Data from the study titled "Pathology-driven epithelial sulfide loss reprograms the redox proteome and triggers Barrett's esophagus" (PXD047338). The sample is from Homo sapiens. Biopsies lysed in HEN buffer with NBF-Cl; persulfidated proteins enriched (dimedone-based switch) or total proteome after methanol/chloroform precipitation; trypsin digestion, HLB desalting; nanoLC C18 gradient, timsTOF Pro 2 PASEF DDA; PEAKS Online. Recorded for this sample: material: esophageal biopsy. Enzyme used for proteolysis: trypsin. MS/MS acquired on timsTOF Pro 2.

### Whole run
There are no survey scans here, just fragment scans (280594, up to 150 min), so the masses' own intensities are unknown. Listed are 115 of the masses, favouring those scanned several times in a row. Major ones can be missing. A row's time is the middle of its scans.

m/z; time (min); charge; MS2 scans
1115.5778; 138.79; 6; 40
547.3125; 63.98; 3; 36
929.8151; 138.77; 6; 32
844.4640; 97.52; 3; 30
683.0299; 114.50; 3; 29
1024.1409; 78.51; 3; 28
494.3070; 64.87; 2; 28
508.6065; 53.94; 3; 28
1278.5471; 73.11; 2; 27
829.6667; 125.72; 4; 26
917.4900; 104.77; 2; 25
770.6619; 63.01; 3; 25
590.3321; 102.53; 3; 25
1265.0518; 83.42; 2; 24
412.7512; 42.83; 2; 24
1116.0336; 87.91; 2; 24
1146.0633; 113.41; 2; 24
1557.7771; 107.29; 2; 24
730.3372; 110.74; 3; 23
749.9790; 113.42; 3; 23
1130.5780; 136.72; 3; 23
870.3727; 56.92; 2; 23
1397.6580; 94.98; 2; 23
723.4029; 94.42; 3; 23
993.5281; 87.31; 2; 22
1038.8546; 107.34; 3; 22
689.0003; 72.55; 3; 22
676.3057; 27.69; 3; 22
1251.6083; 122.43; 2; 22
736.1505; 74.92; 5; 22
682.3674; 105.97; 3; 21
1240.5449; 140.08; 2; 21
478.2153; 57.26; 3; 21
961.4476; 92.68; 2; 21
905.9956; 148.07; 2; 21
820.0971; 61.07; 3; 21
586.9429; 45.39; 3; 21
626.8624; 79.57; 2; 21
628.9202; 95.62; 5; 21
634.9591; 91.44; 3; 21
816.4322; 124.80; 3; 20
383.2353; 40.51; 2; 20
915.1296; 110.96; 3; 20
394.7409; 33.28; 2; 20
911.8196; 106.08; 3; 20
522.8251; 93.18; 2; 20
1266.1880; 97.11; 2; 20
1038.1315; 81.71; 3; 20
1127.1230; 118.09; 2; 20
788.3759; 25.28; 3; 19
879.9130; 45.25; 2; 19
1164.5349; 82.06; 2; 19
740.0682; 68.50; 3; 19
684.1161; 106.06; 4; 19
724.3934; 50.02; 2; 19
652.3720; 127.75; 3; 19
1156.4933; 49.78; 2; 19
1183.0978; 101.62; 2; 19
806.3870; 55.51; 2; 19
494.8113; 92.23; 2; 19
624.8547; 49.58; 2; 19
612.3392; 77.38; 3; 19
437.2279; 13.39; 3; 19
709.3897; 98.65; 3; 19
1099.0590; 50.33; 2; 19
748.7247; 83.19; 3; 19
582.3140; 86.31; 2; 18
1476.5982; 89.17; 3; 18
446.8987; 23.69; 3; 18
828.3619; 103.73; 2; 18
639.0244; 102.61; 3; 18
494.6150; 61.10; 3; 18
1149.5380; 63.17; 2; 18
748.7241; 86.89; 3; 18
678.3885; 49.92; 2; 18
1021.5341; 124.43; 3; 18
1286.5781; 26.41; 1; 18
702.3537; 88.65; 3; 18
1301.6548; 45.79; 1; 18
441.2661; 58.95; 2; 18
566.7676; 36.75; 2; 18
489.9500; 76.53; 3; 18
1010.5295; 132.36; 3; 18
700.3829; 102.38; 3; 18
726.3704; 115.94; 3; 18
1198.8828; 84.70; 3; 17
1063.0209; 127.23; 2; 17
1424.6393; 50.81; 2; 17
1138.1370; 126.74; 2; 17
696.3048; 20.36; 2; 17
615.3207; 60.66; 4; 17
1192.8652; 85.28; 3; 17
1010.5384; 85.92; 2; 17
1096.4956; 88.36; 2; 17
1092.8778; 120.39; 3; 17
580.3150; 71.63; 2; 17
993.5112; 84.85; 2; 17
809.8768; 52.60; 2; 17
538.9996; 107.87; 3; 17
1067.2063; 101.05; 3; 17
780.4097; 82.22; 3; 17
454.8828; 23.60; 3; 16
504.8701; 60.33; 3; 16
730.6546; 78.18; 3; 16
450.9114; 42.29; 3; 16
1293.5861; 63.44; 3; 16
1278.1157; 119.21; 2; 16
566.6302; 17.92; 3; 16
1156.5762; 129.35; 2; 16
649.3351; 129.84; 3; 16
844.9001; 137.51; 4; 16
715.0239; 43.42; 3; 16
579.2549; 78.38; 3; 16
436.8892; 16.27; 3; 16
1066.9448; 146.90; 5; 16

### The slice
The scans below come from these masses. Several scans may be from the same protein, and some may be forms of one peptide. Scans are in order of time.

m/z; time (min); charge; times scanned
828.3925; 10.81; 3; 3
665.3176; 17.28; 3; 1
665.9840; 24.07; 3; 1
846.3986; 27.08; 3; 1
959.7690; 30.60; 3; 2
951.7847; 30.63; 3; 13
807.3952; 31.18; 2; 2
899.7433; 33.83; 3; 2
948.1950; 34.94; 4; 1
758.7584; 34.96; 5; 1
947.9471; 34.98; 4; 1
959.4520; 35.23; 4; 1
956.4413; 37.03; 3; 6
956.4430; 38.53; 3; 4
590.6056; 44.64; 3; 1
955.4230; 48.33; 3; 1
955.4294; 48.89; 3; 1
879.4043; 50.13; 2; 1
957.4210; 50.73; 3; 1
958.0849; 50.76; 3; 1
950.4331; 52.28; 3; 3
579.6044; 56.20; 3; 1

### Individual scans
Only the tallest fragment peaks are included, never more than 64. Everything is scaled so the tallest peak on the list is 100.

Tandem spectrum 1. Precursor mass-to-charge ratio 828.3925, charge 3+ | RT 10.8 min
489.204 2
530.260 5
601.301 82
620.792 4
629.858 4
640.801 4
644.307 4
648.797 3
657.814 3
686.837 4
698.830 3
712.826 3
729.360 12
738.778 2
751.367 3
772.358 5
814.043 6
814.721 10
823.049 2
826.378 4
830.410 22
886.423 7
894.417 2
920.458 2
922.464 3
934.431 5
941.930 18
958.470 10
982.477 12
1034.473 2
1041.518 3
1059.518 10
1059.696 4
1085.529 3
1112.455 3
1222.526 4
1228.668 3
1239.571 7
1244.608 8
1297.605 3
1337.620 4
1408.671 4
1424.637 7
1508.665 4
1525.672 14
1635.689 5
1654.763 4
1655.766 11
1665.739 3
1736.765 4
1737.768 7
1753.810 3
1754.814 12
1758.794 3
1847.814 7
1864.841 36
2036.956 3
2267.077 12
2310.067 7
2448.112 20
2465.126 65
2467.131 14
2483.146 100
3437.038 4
Annotated peaks:
  2483.146 precursor
  601.301 y(6)
  1864.841 b(18)-H2O
  830.410 y(8)
  941.930 b(18)²⁺
  1525.672 b(15)
  1754.814 b(17)
  729.360 y(7)
  982.477 b(10)
  1059.518 y(10)
  958.470 y(9)
  1244.608 y(12)
  1424.637 b(14)
  1239.571 b(12)
  1737.768 b(17)-NH3
  530.260 y(10)²⁺
  1736.765 b(17)-H2O
  686.837 y(13)²⁺
  1508.665 b(15)-NH3
  1222.526 b(12)-NH3
  1041.518 y(10)-H2O
  712.826 b(14)²⁺
  751.367 y(14)²⁺
  648.797 b(13)²⁺
  2036.956 b(20)
  1034.473 y(20)²⁺
Suggested sequence: SQTVSHGGAR[+0.9840]EQGQTQTQPGSGQR
Conf.: possible
Runners-up: SQ[+0.9840]TVSHGGAREQGQTQTQPGSGQR, unlikely; SQTVSHGGAREQ[+0.9840]GQTQTQPGSGQR, unlikely
Source protein: Cornulin (CRNN, Q9UBG3), if the peptide is right

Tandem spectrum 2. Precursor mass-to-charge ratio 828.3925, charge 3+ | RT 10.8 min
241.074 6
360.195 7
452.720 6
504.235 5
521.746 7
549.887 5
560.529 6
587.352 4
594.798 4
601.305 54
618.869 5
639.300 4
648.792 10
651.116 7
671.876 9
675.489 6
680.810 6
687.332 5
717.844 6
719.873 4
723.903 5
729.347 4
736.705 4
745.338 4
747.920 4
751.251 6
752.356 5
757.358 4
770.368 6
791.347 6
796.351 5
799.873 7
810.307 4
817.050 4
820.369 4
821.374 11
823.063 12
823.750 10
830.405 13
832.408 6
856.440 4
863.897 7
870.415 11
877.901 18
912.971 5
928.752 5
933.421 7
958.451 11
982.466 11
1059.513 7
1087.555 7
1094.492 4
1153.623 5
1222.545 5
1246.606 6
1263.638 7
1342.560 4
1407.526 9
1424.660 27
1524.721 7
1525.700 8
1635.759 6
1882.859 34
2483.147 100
Annotated peaks:
  2483.147 precursor
  601.305 y(6)
  1882.859 b(18)
  1424.660 b(14)
  877.901 b(17)²⁺
  830.405 y(8)
  958.451 y(9)
  982.466 b(10)
  648.792 b(13)²⁺
  1525.700 b(15)
  1059.513 y(10)
  360.195 y(3)
  521.746 y(10)-NH3²⁺
  933.421 b(18)-NH3²⁺
  1635.759 b(16)-H2O
  1222.545 b(12)-NH3
  504.235 b(5)
  1094.492 b(11)-NH3
Suggested sequence: SQ[+0.9840]TVSHGGAREQGQTQTQPGSGQR
Conf.: likely
Source protein: Cornulin (CRNN, Q9UBG3), if the peptide is right

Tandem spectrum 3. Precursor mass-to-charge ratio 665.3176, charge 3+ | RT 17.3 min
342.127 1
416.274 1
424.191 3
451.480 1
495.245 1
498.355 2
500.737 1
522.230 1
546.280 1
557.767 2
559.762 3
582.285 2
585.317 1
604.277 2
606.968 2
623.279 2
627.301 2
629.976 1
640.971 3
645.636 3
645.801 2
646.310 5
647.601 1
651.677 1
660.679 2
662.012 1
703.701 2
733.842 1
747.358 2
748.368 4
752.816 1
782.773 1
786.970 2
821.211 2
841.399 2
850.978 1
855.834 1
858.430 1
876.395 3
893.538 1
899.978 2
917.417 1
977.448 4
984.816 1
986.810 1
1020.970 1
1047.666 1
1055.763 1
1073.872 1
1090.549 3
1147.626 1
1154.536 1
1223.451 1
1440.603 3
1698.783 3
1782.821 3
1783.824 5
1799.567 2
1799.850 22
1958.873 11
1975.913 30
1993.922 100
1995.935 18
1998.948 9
Annotated peaks:
  1993.922 precursor
  1799.850 y(16)
  646.310 y(5)
  1783.824 y(16)-NH3 M+1
  977.448 y(8)
  1782.821 y(16)-NH3
  1698.783 y(15)
  876.395 y(7)
  424.191 b(4)
  1440.603 y(13)-NH3
  559.762 b(11)²⁺
  557.767 y(9)²⁺
  841.399 y(15)-NH3²⁺
  747.358 y(6)
  500.737 b(10)-NH3²⁺
Suggested sequence: GHTQIQAGSHTETVEQDR
Conf.: probable
Source protein: Cornulin (CRNN, Q9UBG3)

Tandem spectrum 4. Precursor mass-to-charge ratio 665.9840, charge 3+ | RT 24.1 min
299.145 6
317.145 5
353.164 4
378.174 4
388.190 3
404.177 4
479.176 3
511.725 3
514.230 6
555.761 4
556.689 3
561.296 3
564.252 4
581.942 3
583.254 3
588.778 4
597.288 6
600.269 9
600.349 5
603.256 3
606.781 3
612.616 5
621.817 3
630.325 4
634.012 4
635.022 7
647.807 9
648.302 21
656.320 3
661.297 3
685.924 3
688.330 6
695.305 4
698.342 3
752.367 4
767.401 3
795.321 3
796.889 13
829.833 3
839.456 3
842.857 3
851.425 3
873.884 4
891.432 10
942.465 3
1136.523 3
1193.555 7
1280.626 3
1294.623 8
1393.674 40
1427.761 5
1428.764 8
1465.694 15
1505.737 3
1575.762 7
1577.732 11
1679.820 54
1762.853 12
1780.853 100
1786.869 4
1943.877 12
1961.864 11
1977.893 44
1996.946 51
Annotated peaks:
  1780.853 y(18)
  1679.820 y(17)
  1393.674 y(14)
  796.889 y(16)²⁺
  1762.853 y(18)-H2O
  647.807 y(13)²⁺
  600.269 y(6)
  1294.623 y(13)
  1193.555 y(12)
  1575.762 y(16)-NH3
  514.230 b(5)-H2O
  597.288 y(12)²⁺
  688.330 y(14)-H2O²⁺
  317.145 b(3)
  588.778 y(12)-NH3²⁺
  404.177 b(4)
  583.254 y(6)-NH3
  942.465 y(9)
  1136.523 y(11)
Suggested sequence: SQTSQAVTGGHTQIQAGSHT
Conf.: probable
Source protein: Cornulin (CRNN, Q9UBG3)

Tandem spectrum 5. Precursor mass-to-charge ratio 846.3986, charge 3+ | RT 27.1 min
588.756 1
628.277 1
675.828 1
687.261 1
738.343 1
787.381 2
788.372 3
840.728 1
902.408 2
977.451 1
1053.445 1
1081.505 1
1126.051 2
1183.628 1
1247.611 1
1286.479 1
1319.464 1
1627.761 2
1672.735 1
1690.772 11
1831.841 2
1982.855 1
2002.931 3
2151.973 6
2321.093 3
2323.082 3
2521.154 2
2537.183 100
Annotated peaks:
  2537.183 precursor
  2151.973 y(20)
  1126.051 y(21)²⁺
  840.728 precursor-NH3³⁺
  977.451 y(8)
  738.343 b(8)
Suggested sequence: SQAVTGGHTQIQAGSHTETVEQDR
Conf.: possible
Source protein: Cornulin (CRNN, Q9UBG3), if the peptide is right

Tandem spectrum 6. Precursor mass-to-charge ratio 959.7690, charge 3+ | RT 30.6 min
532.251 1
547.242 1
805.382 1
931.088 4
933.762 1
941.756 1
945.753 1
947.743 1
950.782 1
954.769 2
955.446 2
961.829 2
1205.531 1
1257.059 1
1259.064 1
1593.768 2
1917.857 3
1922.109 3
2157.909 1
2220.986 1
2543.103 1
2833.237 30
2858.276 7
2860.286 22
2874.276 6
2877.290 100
Annotated peaks:
  2877.290 precursor
  547.242 y(4)
  2157.909 y(20)-H2O
  2543.103 y(24)-H2O
Suggested sequence: SQTSQAVTGGHTQIQAGSHTETVEQDR with an aluminium ion in place of three protons (+23.958 Da) (unlocalised)
Conf.: possible
Source protein: Cornulin (CRNN, Q9UBG3), if the peptide is right

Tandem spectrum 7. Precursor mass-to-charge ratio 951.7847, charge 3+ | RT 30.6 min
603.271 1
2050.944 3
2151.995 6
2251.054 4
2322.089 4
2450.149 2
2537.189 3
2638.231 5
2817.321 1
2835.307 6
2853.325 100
Against scan 4, this peptide measures about 857.40 Da heavier. Moved by the same mass: that scan's y(12) to 2050.944 (y(19) here), y(13) to 2151.995 (y(20) here), y(14) to 2251.054 (y(21) here), y(17) to 2537.189 (y(24) here), y(18) to 2638.231 (y(25) here).
Annotated peaks:
  2853.325 precursor
  2151.995 y(20)
  2638.231 y(25)
  2251.054 y(21)
  2322.089 y(22)
  2537.189 y(24)
  2050.944 y(19)
  2450.149 y(23)
  603.271 b(6)
Suggested sequence: SQTSQAVTGGHTQIQAGSHTETVEQDR
Conf.: probable
Source protein: Cornulin (CRNN, Q9UBG3)

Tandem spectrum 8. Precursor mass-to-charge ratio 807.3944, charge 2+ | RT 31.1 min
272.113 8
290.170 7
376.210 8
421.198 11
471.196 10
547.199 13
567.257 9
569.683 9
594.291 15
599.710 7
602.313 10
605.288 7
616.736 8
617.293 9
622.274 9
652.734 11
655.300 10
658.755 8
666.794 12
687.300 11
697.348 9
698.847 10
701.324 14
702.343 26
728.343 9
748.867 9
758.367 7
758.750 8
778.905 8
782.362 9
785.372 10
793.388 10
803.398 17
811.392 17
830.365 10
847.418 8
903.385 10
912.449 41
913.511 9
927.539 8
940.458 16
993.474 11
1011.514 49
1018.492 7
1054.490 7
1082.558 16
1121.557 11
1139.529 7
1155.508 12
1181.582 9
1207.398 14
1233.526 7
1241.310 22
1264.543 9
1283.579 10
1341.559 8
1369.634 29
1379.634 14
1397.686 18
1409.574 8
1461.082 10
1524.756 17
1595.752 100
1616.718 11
Relative to scan 4, the neutral mass is about 382.16 Da lighter. Moved by the same mass: scan 4's y(12) to 811.392 (y(8) here), y(13) to 912.449 (y(9) here), y(14) to 1011.514 (y(10) here).
Annotated peaks:
  1011.514 y(10)
  912.449 y(9)
  702.343 b(7)
  803.398 b(8)
  811.392 y(8)
  1524.756 b(15)
  1082.558 y(11)
  1379.634 b(14)-NH3
  698.847 b(14)²⁺
  793.388 y(8)-H2O
  1283.579 b(13)
  785.372 b(8)-H2O
  1054.490 b(11)
Suggested sequence: SQTSQAVTGGHTQIQA
Conf.: confident
Source protein: Cornulin (CRNN, Q9UBG3)

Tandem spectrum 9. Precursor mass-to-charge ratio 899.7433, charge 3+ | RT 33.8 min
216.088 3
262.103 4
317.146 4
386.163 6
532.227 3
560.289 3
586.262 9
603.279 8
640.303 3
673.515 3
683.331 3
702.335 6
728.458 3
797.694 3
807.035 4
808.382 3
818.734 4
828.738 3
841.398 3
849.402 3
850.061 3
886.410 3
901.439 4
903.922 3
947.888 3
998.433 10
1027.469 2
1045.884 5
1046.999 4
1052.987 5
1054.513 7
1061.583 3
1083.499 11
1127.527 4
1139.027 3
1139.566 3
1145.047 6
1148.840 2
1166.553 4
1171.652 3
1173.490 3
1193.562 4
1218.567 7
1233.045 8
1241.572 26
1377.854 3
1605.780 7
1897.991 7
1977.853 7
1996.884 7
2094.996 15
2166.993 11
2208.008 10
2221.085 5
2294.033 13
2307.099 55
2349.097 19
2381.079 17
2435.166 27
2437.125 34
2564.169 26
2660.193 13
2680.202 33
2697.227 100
Against scan 7, this peptide measures about 156.12 Da lighter. Recurring here: that scan's b(6). Shifted by that mass: scan 7's y(23) to 2294.033 (y(22) here), y(24) to 2381.079 (y(23) here).
Annotated peaks:
  2697.227 precursor
  2307.099 b(23)
  2564.169 b(25)
  1241.572 y(24)²⁺
  2381.079 y(23)
  2094.996 y(20)
  2294.033 y(22)
  1083.499 y(21)²⁺
  2208.008 b(22)
  998.433 y(19)²⁺
  1233.045 y(24)-NH3²⁺
  603.279 b(6)
  1218.567 b(24)²⁺
  1977.853 y(19)-H2O
  386.163 b(4)-H2O
  702.335 b(7)
  1145.047 b(23)-H2O²⁺
  262.103 y(2)
  317.146 b(3)
  1173.490 y(11)
  1139.027 y(22)-NH3²⁺
  532.227 b(5)
Suggested sequence: SQTSQAVTGGHTQIQAGSHTETVEQD
Conf.: probable
Source protein: Cornulin (CRNN, Q9UBG3)

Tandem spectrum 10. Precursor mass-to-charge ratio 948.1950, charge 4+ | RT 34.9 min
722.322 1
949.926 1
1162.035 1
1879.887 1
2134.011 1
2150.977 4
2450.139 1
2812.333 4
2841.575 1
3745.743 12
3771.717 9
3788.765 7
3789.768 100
Annotated peaks:
  2812.333 b(28)
  2450.139 y(23)
  2134.011 y(20)-H2O
Suggested sequence: GTEIHGQGRSQTSQAVTGGHTQIQAGSHTETVEQDR picked at isotope +1
Conf.: unlikely
Runners-up: GTEIHGQGRSQTSQAVTGGHTQ[+0.9840]IQAGSHTETVEQDR, unlikely; GTEIHGQGRSQTSQAVTGGHTQIQAGSHTETVEQ[+0.9840]DR, unlikely; GTEIHGQGRSQTSQAVTGGHTQIQ[+0.9840]AGSHTETVEQDR, unlikely
Source protein: Cornulin (CRNN, Q9UBG3), if the peptide is right

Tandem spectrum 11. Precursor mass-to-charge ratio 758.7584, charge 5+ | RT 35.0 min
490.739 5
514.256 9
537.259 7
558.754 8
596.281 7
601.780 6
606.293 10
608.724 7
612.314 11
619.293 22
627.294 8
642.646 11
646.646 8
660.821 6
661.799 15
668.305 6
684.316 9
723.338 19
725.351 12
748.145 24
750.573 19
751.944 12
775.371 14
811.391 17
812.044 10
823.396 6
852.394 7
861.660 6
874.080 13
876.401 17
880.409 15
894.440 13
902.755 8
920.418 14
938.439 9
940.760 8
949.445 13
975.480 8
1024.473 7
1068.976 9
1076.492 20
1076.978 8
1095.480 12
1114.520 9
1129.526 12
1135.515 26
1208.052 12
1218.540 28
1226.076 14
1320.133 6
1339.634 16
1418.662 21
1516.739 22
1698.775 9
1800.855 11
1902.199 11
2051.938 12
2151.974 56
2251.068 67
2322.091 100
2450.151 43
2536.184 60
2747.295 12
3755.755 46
Annotated peaks:
  2322.091 y(22)
  2251.068 y(21)
  2151.974 y(20)
  2450.151 y(23)
  1135.515 b(11)-NH3
  1418.662 y(27)-NH3²⁺
  1076.492 y(20)²⁺
  723.338 b(7)
  876.401 y(7)
  811.391 b(16)-NH3²⁺
  661.799 b(13)-H2O²⁺
  920.418 b(9)-NH3
  1698.775 y(15)
  684.316 y(19)³⁺
  938.439 b(28)³⁺
  1114.520 y(9)
  627.294 b(12)²⁺
  1024.473 b(10)
Suggested sequence: GTEIHGQGR[+0.9840]SQTSQAVTGGHTQIQAGSHTETVEQDR
Conf.: unlikely
Source protein: Cornulin (CRNN, Q9UBG3), if the peptide is right

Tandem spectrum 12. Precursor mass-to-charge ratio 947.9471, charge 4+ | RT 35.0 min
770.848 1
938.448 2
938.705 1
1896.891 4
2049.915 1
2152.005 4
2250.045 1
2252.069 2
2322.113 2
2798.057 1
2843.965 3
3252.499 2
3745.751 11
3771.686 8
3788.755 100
Annotated peaks:
  2152.005 y(20)
  2322.113 y(22)
Suggested sequence: GTEIHGQGRSQTSQAVTGGHTQIQAGSHTETVEQDR
Conf.: possible
Source protein: Cornulin (CRNN, Q9UBG3), if the peptide is right

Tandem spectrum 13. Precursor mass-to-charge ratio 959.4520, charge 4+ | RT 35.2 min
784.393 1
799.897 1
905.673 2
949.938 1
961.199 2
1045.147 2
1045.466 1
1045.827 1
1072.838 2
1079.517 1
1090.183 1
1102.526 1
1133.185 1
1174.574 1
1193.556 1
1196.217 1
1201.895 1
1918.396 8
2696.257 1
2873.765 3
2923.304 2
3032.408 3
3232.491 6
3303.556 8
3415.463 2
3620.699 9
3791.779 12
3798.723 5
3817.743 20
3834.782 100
Annotated peaks:
  3303.556 y(32)
  3232.491 y(31)
  3032.408 y(29)
  2923.304 b(28)
  1045.147 y(30)³⁺
  905.673 y(35)⁴⁺
  784.393 y(8)
  1045.466 b(21)-H2O²⁺
Suggested sequence: SQTSQAVTGGHTQIQ[+0.9840]AGSHTETVEQDRSQTVSHGGAR
Conf.: unlikely
Runners-up: SQTSQAVTGGHTQIQAGSHTETVEQ[+0.9840]DRSQTVSHGGAR, unlikely; SQTSQAVTGGHTQ[+0.9840]IQAGSHTETVEQDRSQTVSHGGAR, unlikely; SQTSQAVTGGHTQIQAGSHTETVEQDRSQ[+0.9840]TVSHGGAR, unlikely
Source protein: Cornulin (CRNN, Q9UBG3), if the peptide is right

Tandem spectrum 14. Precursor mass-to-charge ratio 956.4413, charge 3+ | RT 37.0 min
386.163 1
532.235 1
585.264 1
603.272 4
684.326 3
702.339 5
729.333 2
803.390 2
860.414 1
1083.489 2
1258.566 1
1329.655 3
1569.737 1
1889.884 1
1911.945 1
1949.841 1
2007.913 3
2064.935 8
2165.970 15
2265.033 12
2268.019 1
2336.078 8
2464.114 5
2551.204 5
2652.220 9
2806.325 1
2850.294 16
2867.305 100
Annotated peaks: none made
Suggested sequence: unknown

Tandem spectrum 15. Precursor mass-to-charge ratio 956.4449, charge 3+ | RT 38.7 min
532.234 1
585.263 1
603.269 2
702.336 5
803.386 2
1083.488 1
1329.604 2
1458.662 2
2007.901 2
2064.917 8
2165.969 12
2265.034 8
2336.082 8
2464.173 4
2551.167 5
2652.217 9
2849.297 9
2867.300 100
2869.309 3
Annotated peaks: none made
Suggested sequence: no confident match

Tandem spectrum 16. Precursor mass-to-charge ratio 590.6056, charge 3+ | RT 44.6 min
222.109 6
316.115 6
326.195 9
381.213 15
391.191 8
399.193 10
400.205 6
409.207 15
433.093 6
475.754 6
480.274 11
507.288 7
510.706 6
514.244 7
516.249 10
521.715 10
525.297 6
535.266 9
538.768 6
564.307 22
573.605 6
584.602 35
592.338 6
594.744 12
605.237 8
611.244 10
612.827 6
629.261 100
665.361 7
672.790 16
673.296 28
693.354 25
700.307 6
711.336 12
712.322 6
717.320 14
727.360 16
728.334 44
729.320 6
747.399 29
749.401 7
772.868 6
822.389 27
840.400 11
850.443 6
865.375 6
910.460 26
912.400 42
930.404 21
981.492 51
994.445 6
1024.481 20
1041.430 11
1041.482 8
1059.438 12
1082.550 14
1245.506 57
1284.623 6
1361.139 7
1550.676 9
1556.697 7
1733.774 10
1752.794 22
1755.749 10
Annotated peaks:
  629.261 y(5)
  1245.506 y(10)
  728.334 y(6)
  912.400 y(7)-H2O
  584.602 precursor-H2O³⁺
  822.389 b(8)-H2O
  693.354 b(7)-H2O
  564.307 b(6)-H2O
  930.404 y(7)
  1024.481 b(9)-H2O
  672.790 y(11)²⁺
  409.207 b(4)-NH3
  594.744 y(9)²⁺
  1059.438 y(8)
  840.400 b(8)
  1041.430 y(8)-H2O
  521.715 y(8)-NH3²⁺
  611.244 y(5)-H2O
  514.244 y(4)
  507.288 b(5)-H2O
  525.297 b(5)
Suggested sequence: QPTVVGEEW[+15.9949]VDDHSR
Conf.: probable
Source protein: Cornulin (CRNN, Q9UBG3)

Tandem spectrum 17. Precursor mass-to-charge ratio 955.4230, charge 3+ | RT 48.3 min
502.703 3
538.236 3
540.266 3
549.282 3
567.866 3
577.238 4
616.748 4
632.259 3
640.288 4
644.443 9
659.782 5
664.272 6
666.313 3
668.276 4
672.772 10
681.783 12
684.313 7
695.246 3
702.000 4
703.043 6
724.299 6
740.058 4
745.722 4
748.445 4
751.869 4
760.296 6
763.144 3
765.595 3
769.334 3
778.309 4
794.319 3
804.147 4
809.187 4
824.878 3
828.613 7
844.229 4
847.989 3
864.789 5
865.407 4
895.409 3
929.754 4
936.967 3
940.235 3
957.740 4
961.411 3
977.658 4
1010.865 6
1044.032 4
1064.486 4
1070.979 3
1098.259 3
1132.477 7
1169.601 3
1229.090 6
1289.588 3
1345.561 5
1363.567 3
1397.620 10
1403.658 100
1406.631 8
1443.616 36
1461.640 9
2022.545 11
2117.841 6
Annotated peaks:
  1403.658 y(15)
  1443.616 b(13)-H2O
  1461.640 b(13)
  1132.477 b(10)
  664.272 b(5)
  760.296 b(6)-H2O
  1345.561 b(12)-NH3
  865.407 y(9)
  577.238 b(4)
  1064.486 y(11)
  778.309 b(6)
  751.869 y(16)²⁺
  1289.588 y(14)-NH3
  895.409 y(19)²⁺
Suggested sequence: W[+31.9898]MQVSNPEAGETVPGGQAQTGASTESGR
Conf.: unlikely
Runners-up: WM[+31.9898]QVSNPEAGETVPGGQAQTGASTESGR, unlikely
Source protein: Cornulin (CRNN, Q9UBG3), if the peptide is right

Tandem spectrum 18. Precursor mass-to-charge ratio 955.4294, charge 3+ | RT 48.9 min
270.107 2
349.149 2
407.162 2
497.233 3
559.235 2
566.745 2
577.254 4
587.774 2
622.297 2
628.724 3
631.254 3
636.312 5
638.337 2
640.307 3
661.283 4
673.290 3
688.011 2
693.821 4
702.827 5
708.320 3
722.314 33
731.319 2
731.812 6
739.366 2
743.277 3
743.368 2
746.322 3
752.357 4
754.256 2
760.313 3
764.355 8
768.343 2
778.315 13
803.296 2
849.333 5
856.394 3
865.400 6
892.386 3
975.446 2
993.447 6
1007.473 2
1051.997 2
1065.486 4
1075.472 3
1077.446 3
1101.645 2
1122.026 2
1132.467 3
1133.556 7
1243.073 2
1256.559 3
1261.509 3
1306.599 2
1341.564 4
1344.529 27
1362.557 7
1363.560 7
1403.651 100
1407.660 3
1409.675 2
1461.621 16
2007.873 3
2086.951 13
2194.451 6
Annotated peaks:
  1403.651 y(15)
  1344.529 b(12)-H2O
  1461.621 b(13)
  778.315 b(6)
  2086.951 y(22)
  764.355 y(8)
  1362.557 b(12)
  1363.560 b(12) M+1
  865.400 y(9)
  993.447 y(10)
  577.254 b(4)
  693.821 y(15)-NH3²⁺
  497.233 y(10)²⁺
  1132.467 b(10)
  1261.509 b(11)
  760.313 b(6)-H2O
  587.774 y(12)-H2O²⁺
  1306.599 y(14)
  975.446 y(10)-H2O
  559.235 b(4)-H2O
Suggested sequence: W[+15.9949]M[+15.9949]QVSNPEAGETVPGGQAQTGASTESGR
Conf.: unlikely
Source protein: Cornulin (CRNN, Q9UBG3), if the peptide is right

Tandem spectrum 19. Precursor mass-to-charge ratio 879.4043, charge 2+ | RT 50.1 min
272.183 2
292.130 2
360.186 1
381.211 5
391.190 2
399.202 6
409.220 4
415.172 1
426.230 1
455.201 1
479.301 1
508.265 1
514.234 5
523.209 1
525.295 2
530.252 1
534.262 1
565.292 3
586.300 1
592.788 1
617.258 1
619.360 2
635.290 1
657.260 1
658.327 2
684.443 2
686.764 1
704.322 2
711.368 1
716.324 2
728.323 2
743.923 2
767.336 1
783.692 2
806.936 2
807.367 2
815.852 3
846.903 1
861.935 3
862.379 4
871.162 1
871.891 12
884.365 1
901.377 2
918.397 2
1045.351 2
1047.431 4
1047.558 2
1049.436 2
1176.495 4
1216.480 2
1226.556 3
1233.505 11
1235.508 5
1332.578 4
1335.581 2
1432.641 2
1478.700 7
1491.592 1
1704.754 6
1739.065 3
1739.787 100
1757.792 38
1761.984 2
Compared with scan 16, the neutral mass is about 12.00 Da lighter. The peaks in common include that scan's b(5), y(4) and y(6). Moved by the same mass: that scan's y(7) to 918.397, y(8) to 1047.431, y(10) to 1233.505.
Annotated peaks:
  1757.792 precursor
  1233.505 y(10)
  399.202 y(3)
  514.234 y(4)
  1332.578 y(11)
  1047.431 y(8)
  1176.495 y(9)
  1226.556 b(11)-H2O
  565.292 b(6)-NH3
  525.295 b(5)
  901.377 y(7)-NH3
  728.323 y(6)
  716.324 y(12)²⁺
  918.397 y(7)
  1216.480 y(10)-NH3
  508.265 b(5)-NH3
  711.368 b(7)
  426.230 b(4)
  617.258 y(10)²⁺
Suggested sequence: QPTVVGEEW[+3.9949]VDDHSR
Conf.: probable
Source protein: Cornulin (CRNN, Q9UBG3)

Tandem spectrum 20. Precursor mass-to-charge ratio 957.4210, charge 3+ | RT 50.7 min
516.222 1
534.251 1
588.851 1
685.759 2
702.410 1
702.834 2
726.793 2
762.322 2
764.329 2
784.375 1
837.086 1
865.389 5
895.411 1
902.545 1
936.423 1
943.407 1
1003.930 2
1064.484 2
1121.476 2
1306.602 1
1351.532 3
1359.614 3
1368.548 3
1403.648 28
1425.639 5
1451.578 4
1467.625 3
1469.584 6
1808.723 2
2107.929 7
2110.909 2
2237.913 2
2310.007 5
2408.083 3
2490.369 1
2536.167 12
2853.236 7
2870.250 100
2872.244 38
Annotated peaks:
  2870.250 precursor
  1403.648 y(15)
  2310.007 y(24)
  865.389 y(9)
  1368.548 b(12)
  1467.625 b(13)
  1351.532 b(12)-NH3
  762.322 b(6)
  1064.484 y(11)
  1306.602 y(14)
  895.411 y(19)²⁺
Suggested sequence: WM[+15.9949]QVSNPEAGETVPGGQAQTGASTESGR and a sodium ion in place of a proton (+21.982 Da), position not fixed by the fragments
Conf.: unlikely
Runners-up: W[+15.9949]MQVSNPEAGETVPGGQAQTGASTESGR + a sodium ion in place of a proton (+21.982 Da) (site open), unlikely
Source protein: Cornulin (CRNN, Q9UBG3), if the peptide is right

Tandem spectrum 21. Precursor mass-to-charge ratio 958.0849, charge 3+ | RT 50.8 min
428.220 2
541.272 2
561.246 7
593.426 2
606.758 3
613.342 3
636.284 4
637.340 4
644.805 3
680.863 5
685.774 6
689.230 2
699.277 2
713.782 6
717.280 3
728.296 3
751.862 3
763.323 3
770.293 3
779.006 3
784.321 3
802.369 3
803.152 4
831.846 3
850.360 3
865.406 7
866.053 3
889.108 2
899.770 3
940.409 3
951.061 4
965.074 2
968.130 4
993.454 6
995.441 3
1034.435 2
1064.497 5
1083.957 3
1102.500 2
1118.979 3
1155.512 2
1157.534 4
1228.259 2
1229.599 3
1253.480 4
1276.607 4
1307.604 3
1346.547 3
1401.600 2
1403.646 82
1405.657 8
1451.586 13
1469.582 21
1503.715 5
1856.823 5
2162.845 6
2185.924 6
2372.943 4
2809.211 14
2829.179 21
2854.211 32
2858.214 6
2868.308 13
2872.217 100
Annotated peaks:
  2872.217 precursor
  1403.646 y(15)
  1469.582 b(13)
  1451.586 b(13)-H2O
  865.406 y(9)
  561.246 b(4)
  993.454 y(10)
  1064.497 y(11)
  636.284 y(6)
  751.862 y(16)²⁺
  644.805 y(14)-H2O²⁺
Suggested sequence: WM[+15.9949]QVSNPEAGETVPGGQAQTGASTESGR plus an aluminium ion in place of three protons (+23.958 Da), site not determined
Conf.: unlikely
Runners-up: W[+15.9949]MQVSNPEAGETVPGGQAQTGASTESGR plus an aluminium ion in place of three protons (+23.958 Da), site not determined, unlikely
Source protein: Cornulin (CRNN, Q9UBG3), if the peptide is right

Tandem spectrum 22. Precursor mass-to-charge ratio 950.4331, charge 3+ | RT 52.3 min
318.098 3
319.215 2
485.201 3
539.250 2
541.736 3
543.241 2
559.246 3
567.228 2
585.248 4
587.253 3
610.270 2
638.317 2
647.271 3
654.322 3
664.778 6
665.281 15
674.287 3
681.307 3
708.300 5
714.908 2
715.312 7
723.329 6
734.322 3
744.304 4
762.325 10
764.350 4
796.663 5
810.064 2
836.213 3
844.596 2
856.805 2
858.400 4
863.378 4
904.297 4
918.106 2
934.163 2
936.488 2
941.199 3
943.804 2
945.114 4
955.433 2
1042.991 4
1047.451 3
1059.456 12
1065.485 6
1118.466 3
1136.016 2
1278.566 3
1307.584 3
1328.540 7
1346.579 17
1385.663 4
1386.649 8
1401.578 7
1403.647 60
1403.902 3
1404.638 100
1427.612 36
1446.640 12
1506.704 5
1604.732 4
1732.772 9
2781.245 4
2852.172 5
Annotated peaks:
  1404.638 y(15)
  1427.612 b(13)-H2O
  1346.579 b(12)
  1059.456 b(9)
  762.325 b(6)
  1065.485 y(11)
  744.304 b(6)-H2O
  764.350 y(8)
  585.248 internal PEAGET
  858.400 y(18)-H2O²⁺
  1604.732 y(17)
  1307.584 y(14)
  1136.016 y(24)-H2O²⁺
  543.241 b(4)-H2O
Suggested sequence: WM[+15.9949]QVSNPEAGETVPGGQAQ[+0.9840]TGASTESGR
Conf.: possible
Runners-up: WM[+15.9949]QVSNPEAGETVPGGQAQTGASTESGR[+0.9840], unlikely; W[+15.9949]MQVSNPEAGETVPGGQAQ[+0.9840]TGASTESGR, unlikely
Source protein: Cornulin (CRNN, Q9UBG3)

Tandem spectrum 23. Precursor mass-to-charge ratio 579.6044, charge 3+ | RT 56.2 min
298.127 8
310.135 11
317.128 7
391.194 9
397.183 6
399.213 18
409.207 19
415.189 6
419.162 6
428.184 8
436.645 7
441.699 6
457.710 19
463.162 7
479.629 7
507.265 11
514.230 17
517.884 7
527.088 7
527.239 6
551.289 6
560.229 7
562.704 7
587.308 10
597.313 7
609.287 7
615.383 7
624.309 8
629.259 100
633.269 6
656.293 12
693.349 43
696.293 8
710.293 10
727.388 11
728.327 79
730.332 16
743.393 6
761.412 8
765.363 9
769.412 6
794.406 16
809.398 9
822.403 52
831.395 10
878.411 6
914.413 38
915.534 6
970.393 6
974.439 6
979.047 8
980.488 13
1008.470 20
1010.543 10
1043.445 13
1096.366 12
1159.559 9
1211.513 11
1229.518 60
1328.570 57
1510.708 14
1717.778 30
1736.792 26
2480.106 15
Annotated peaks:
  629.259 y(5)
  728.327 y(6)
  1229.518 y(10)
  1328.570 y(11)
  914.413 y(7)
  457.710 y(7)²⁺
  409.207 b(4)
  399.213 y(3)
  514.230 y(4)
  1510.708 y(13)-H2O
  1043.445 y(8)
  656.293 y(11)-NH3²⁺
  310.135 b(3)
  1211.513 y(10)-H2O
  391.194 b(4)-H2O
Suggested sequence: [-17.0265]-QPTVVGEEWVDDHSR
Conf.: confident
Source protein: Cornulin (CRNN, Q9UBG3)

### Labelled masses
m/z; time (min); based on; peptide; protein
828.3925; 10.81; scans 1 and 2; SQ[+0.9840]TVSHGGAREQGQTQTQPGSGQR (uncertain); CRNN, if the peptide is right
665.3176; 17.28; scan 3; GHTQIQAGSHTETVEQDR; CRNN
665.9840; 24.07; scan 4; SQTSQAVTGGHTQIQAGSHT; CRNN
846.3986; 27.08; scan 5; SQAVTGGHTQIQAGSHTETVEQDR (uncertain); CRNN, if the peptide is right
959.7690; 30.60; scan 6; SQTSQAVTGGHTQIQAGSHTETVEQDR, carrying an aluminium ion in place of three protons (+23.958 Da) at an undetermined site (only a guess); CRNN, if the peptide is right
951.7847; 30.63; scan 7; SQTSQAVTGGHTQIQAGSHTETVEQDR; CRNN
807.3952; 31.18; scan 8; SQTSQAVTGGHTQIQA; CRNN
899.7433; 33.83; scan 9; SQTSQAVTGGHTQIQAGSHTETVEQD; CRNN
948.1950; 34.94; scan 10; GTEIHGQGRSQTSQAVTGGHTQIQAGSHTETVEQDR picked at isotope +1 (only a guess); CRNN, if the peptide is right
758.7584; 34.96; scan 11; GTEIHGQGR[+0.9840]SQTSQAVTGGHTQIQAGSHTETVEQDR (only a guess); CRNN, if the peptide is right
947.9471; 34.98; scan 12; GTEIHGQGRSQTSQAVTGGHTQIQAGSHTETVEQDR (uncertain); CRNN, if the peptide is right
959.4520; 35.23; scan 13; SQTSQAVTGGHTQIQ[+0.9840]AGSHTETVEQDRSQTVSHGGAR (only a guess); CRNN, if the peptide is right
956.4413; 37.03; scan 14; no label; -
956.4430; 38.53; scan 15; no label; -
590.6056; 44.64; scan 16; QPTVVGEEW[+15.9949]VDDHSR; CRNN
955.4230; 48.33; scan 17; W[+31.9898]MQVSNPEAGETVPGGQAQTGASTESGR (only a guess); CRNN, if the peptide is right
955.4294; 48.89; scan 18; W[+15.9949]M[+15.9949]QVSNPEAGETVPGGQAQTGASTESGR (only a guess); CRNN, if the peptide is right
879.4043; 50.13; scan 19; QPTVVGEEW[+3.9949]VDDHSR; CRNN
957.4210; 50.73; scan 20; WM[+15.9949]QVSNPEAGETVPGGQAQTGASTESGR with a sodium ion in place of a proton (+21.982 Da) (unlocalised) (only a guess); CRNN, if the peptide is right
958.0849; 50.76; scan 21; WM[+15.9949]QVSNPEAGETVPGGQAQTGASTESGR, carrying an aluminium ion in place of three protons (+23.958 Da) at an undetermined site (only a guess); CRNN, if the peptide is right
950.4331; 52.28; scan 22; WM[+15.9949]QVSNPEAGETVPGGQAQ[+0.9840]TGASTESGR (site uncertain); CRNN
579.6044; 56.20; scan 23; [-17.0265]-QPTVVGEEWVDDHSR; CRNN

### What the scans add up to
- Scans 3, 4, 7, 8, 9, 16, 19, 22 and 23: 7 peptides of Cornulin (CRNN, Q9UBG3). These scans cover residues 336-362, 387-414 and 434-448 of its 495 residues. Scans 1, 2, 5, 6, 10, 11, 12, 13, 17, 18, 20 and 21 may belong here too.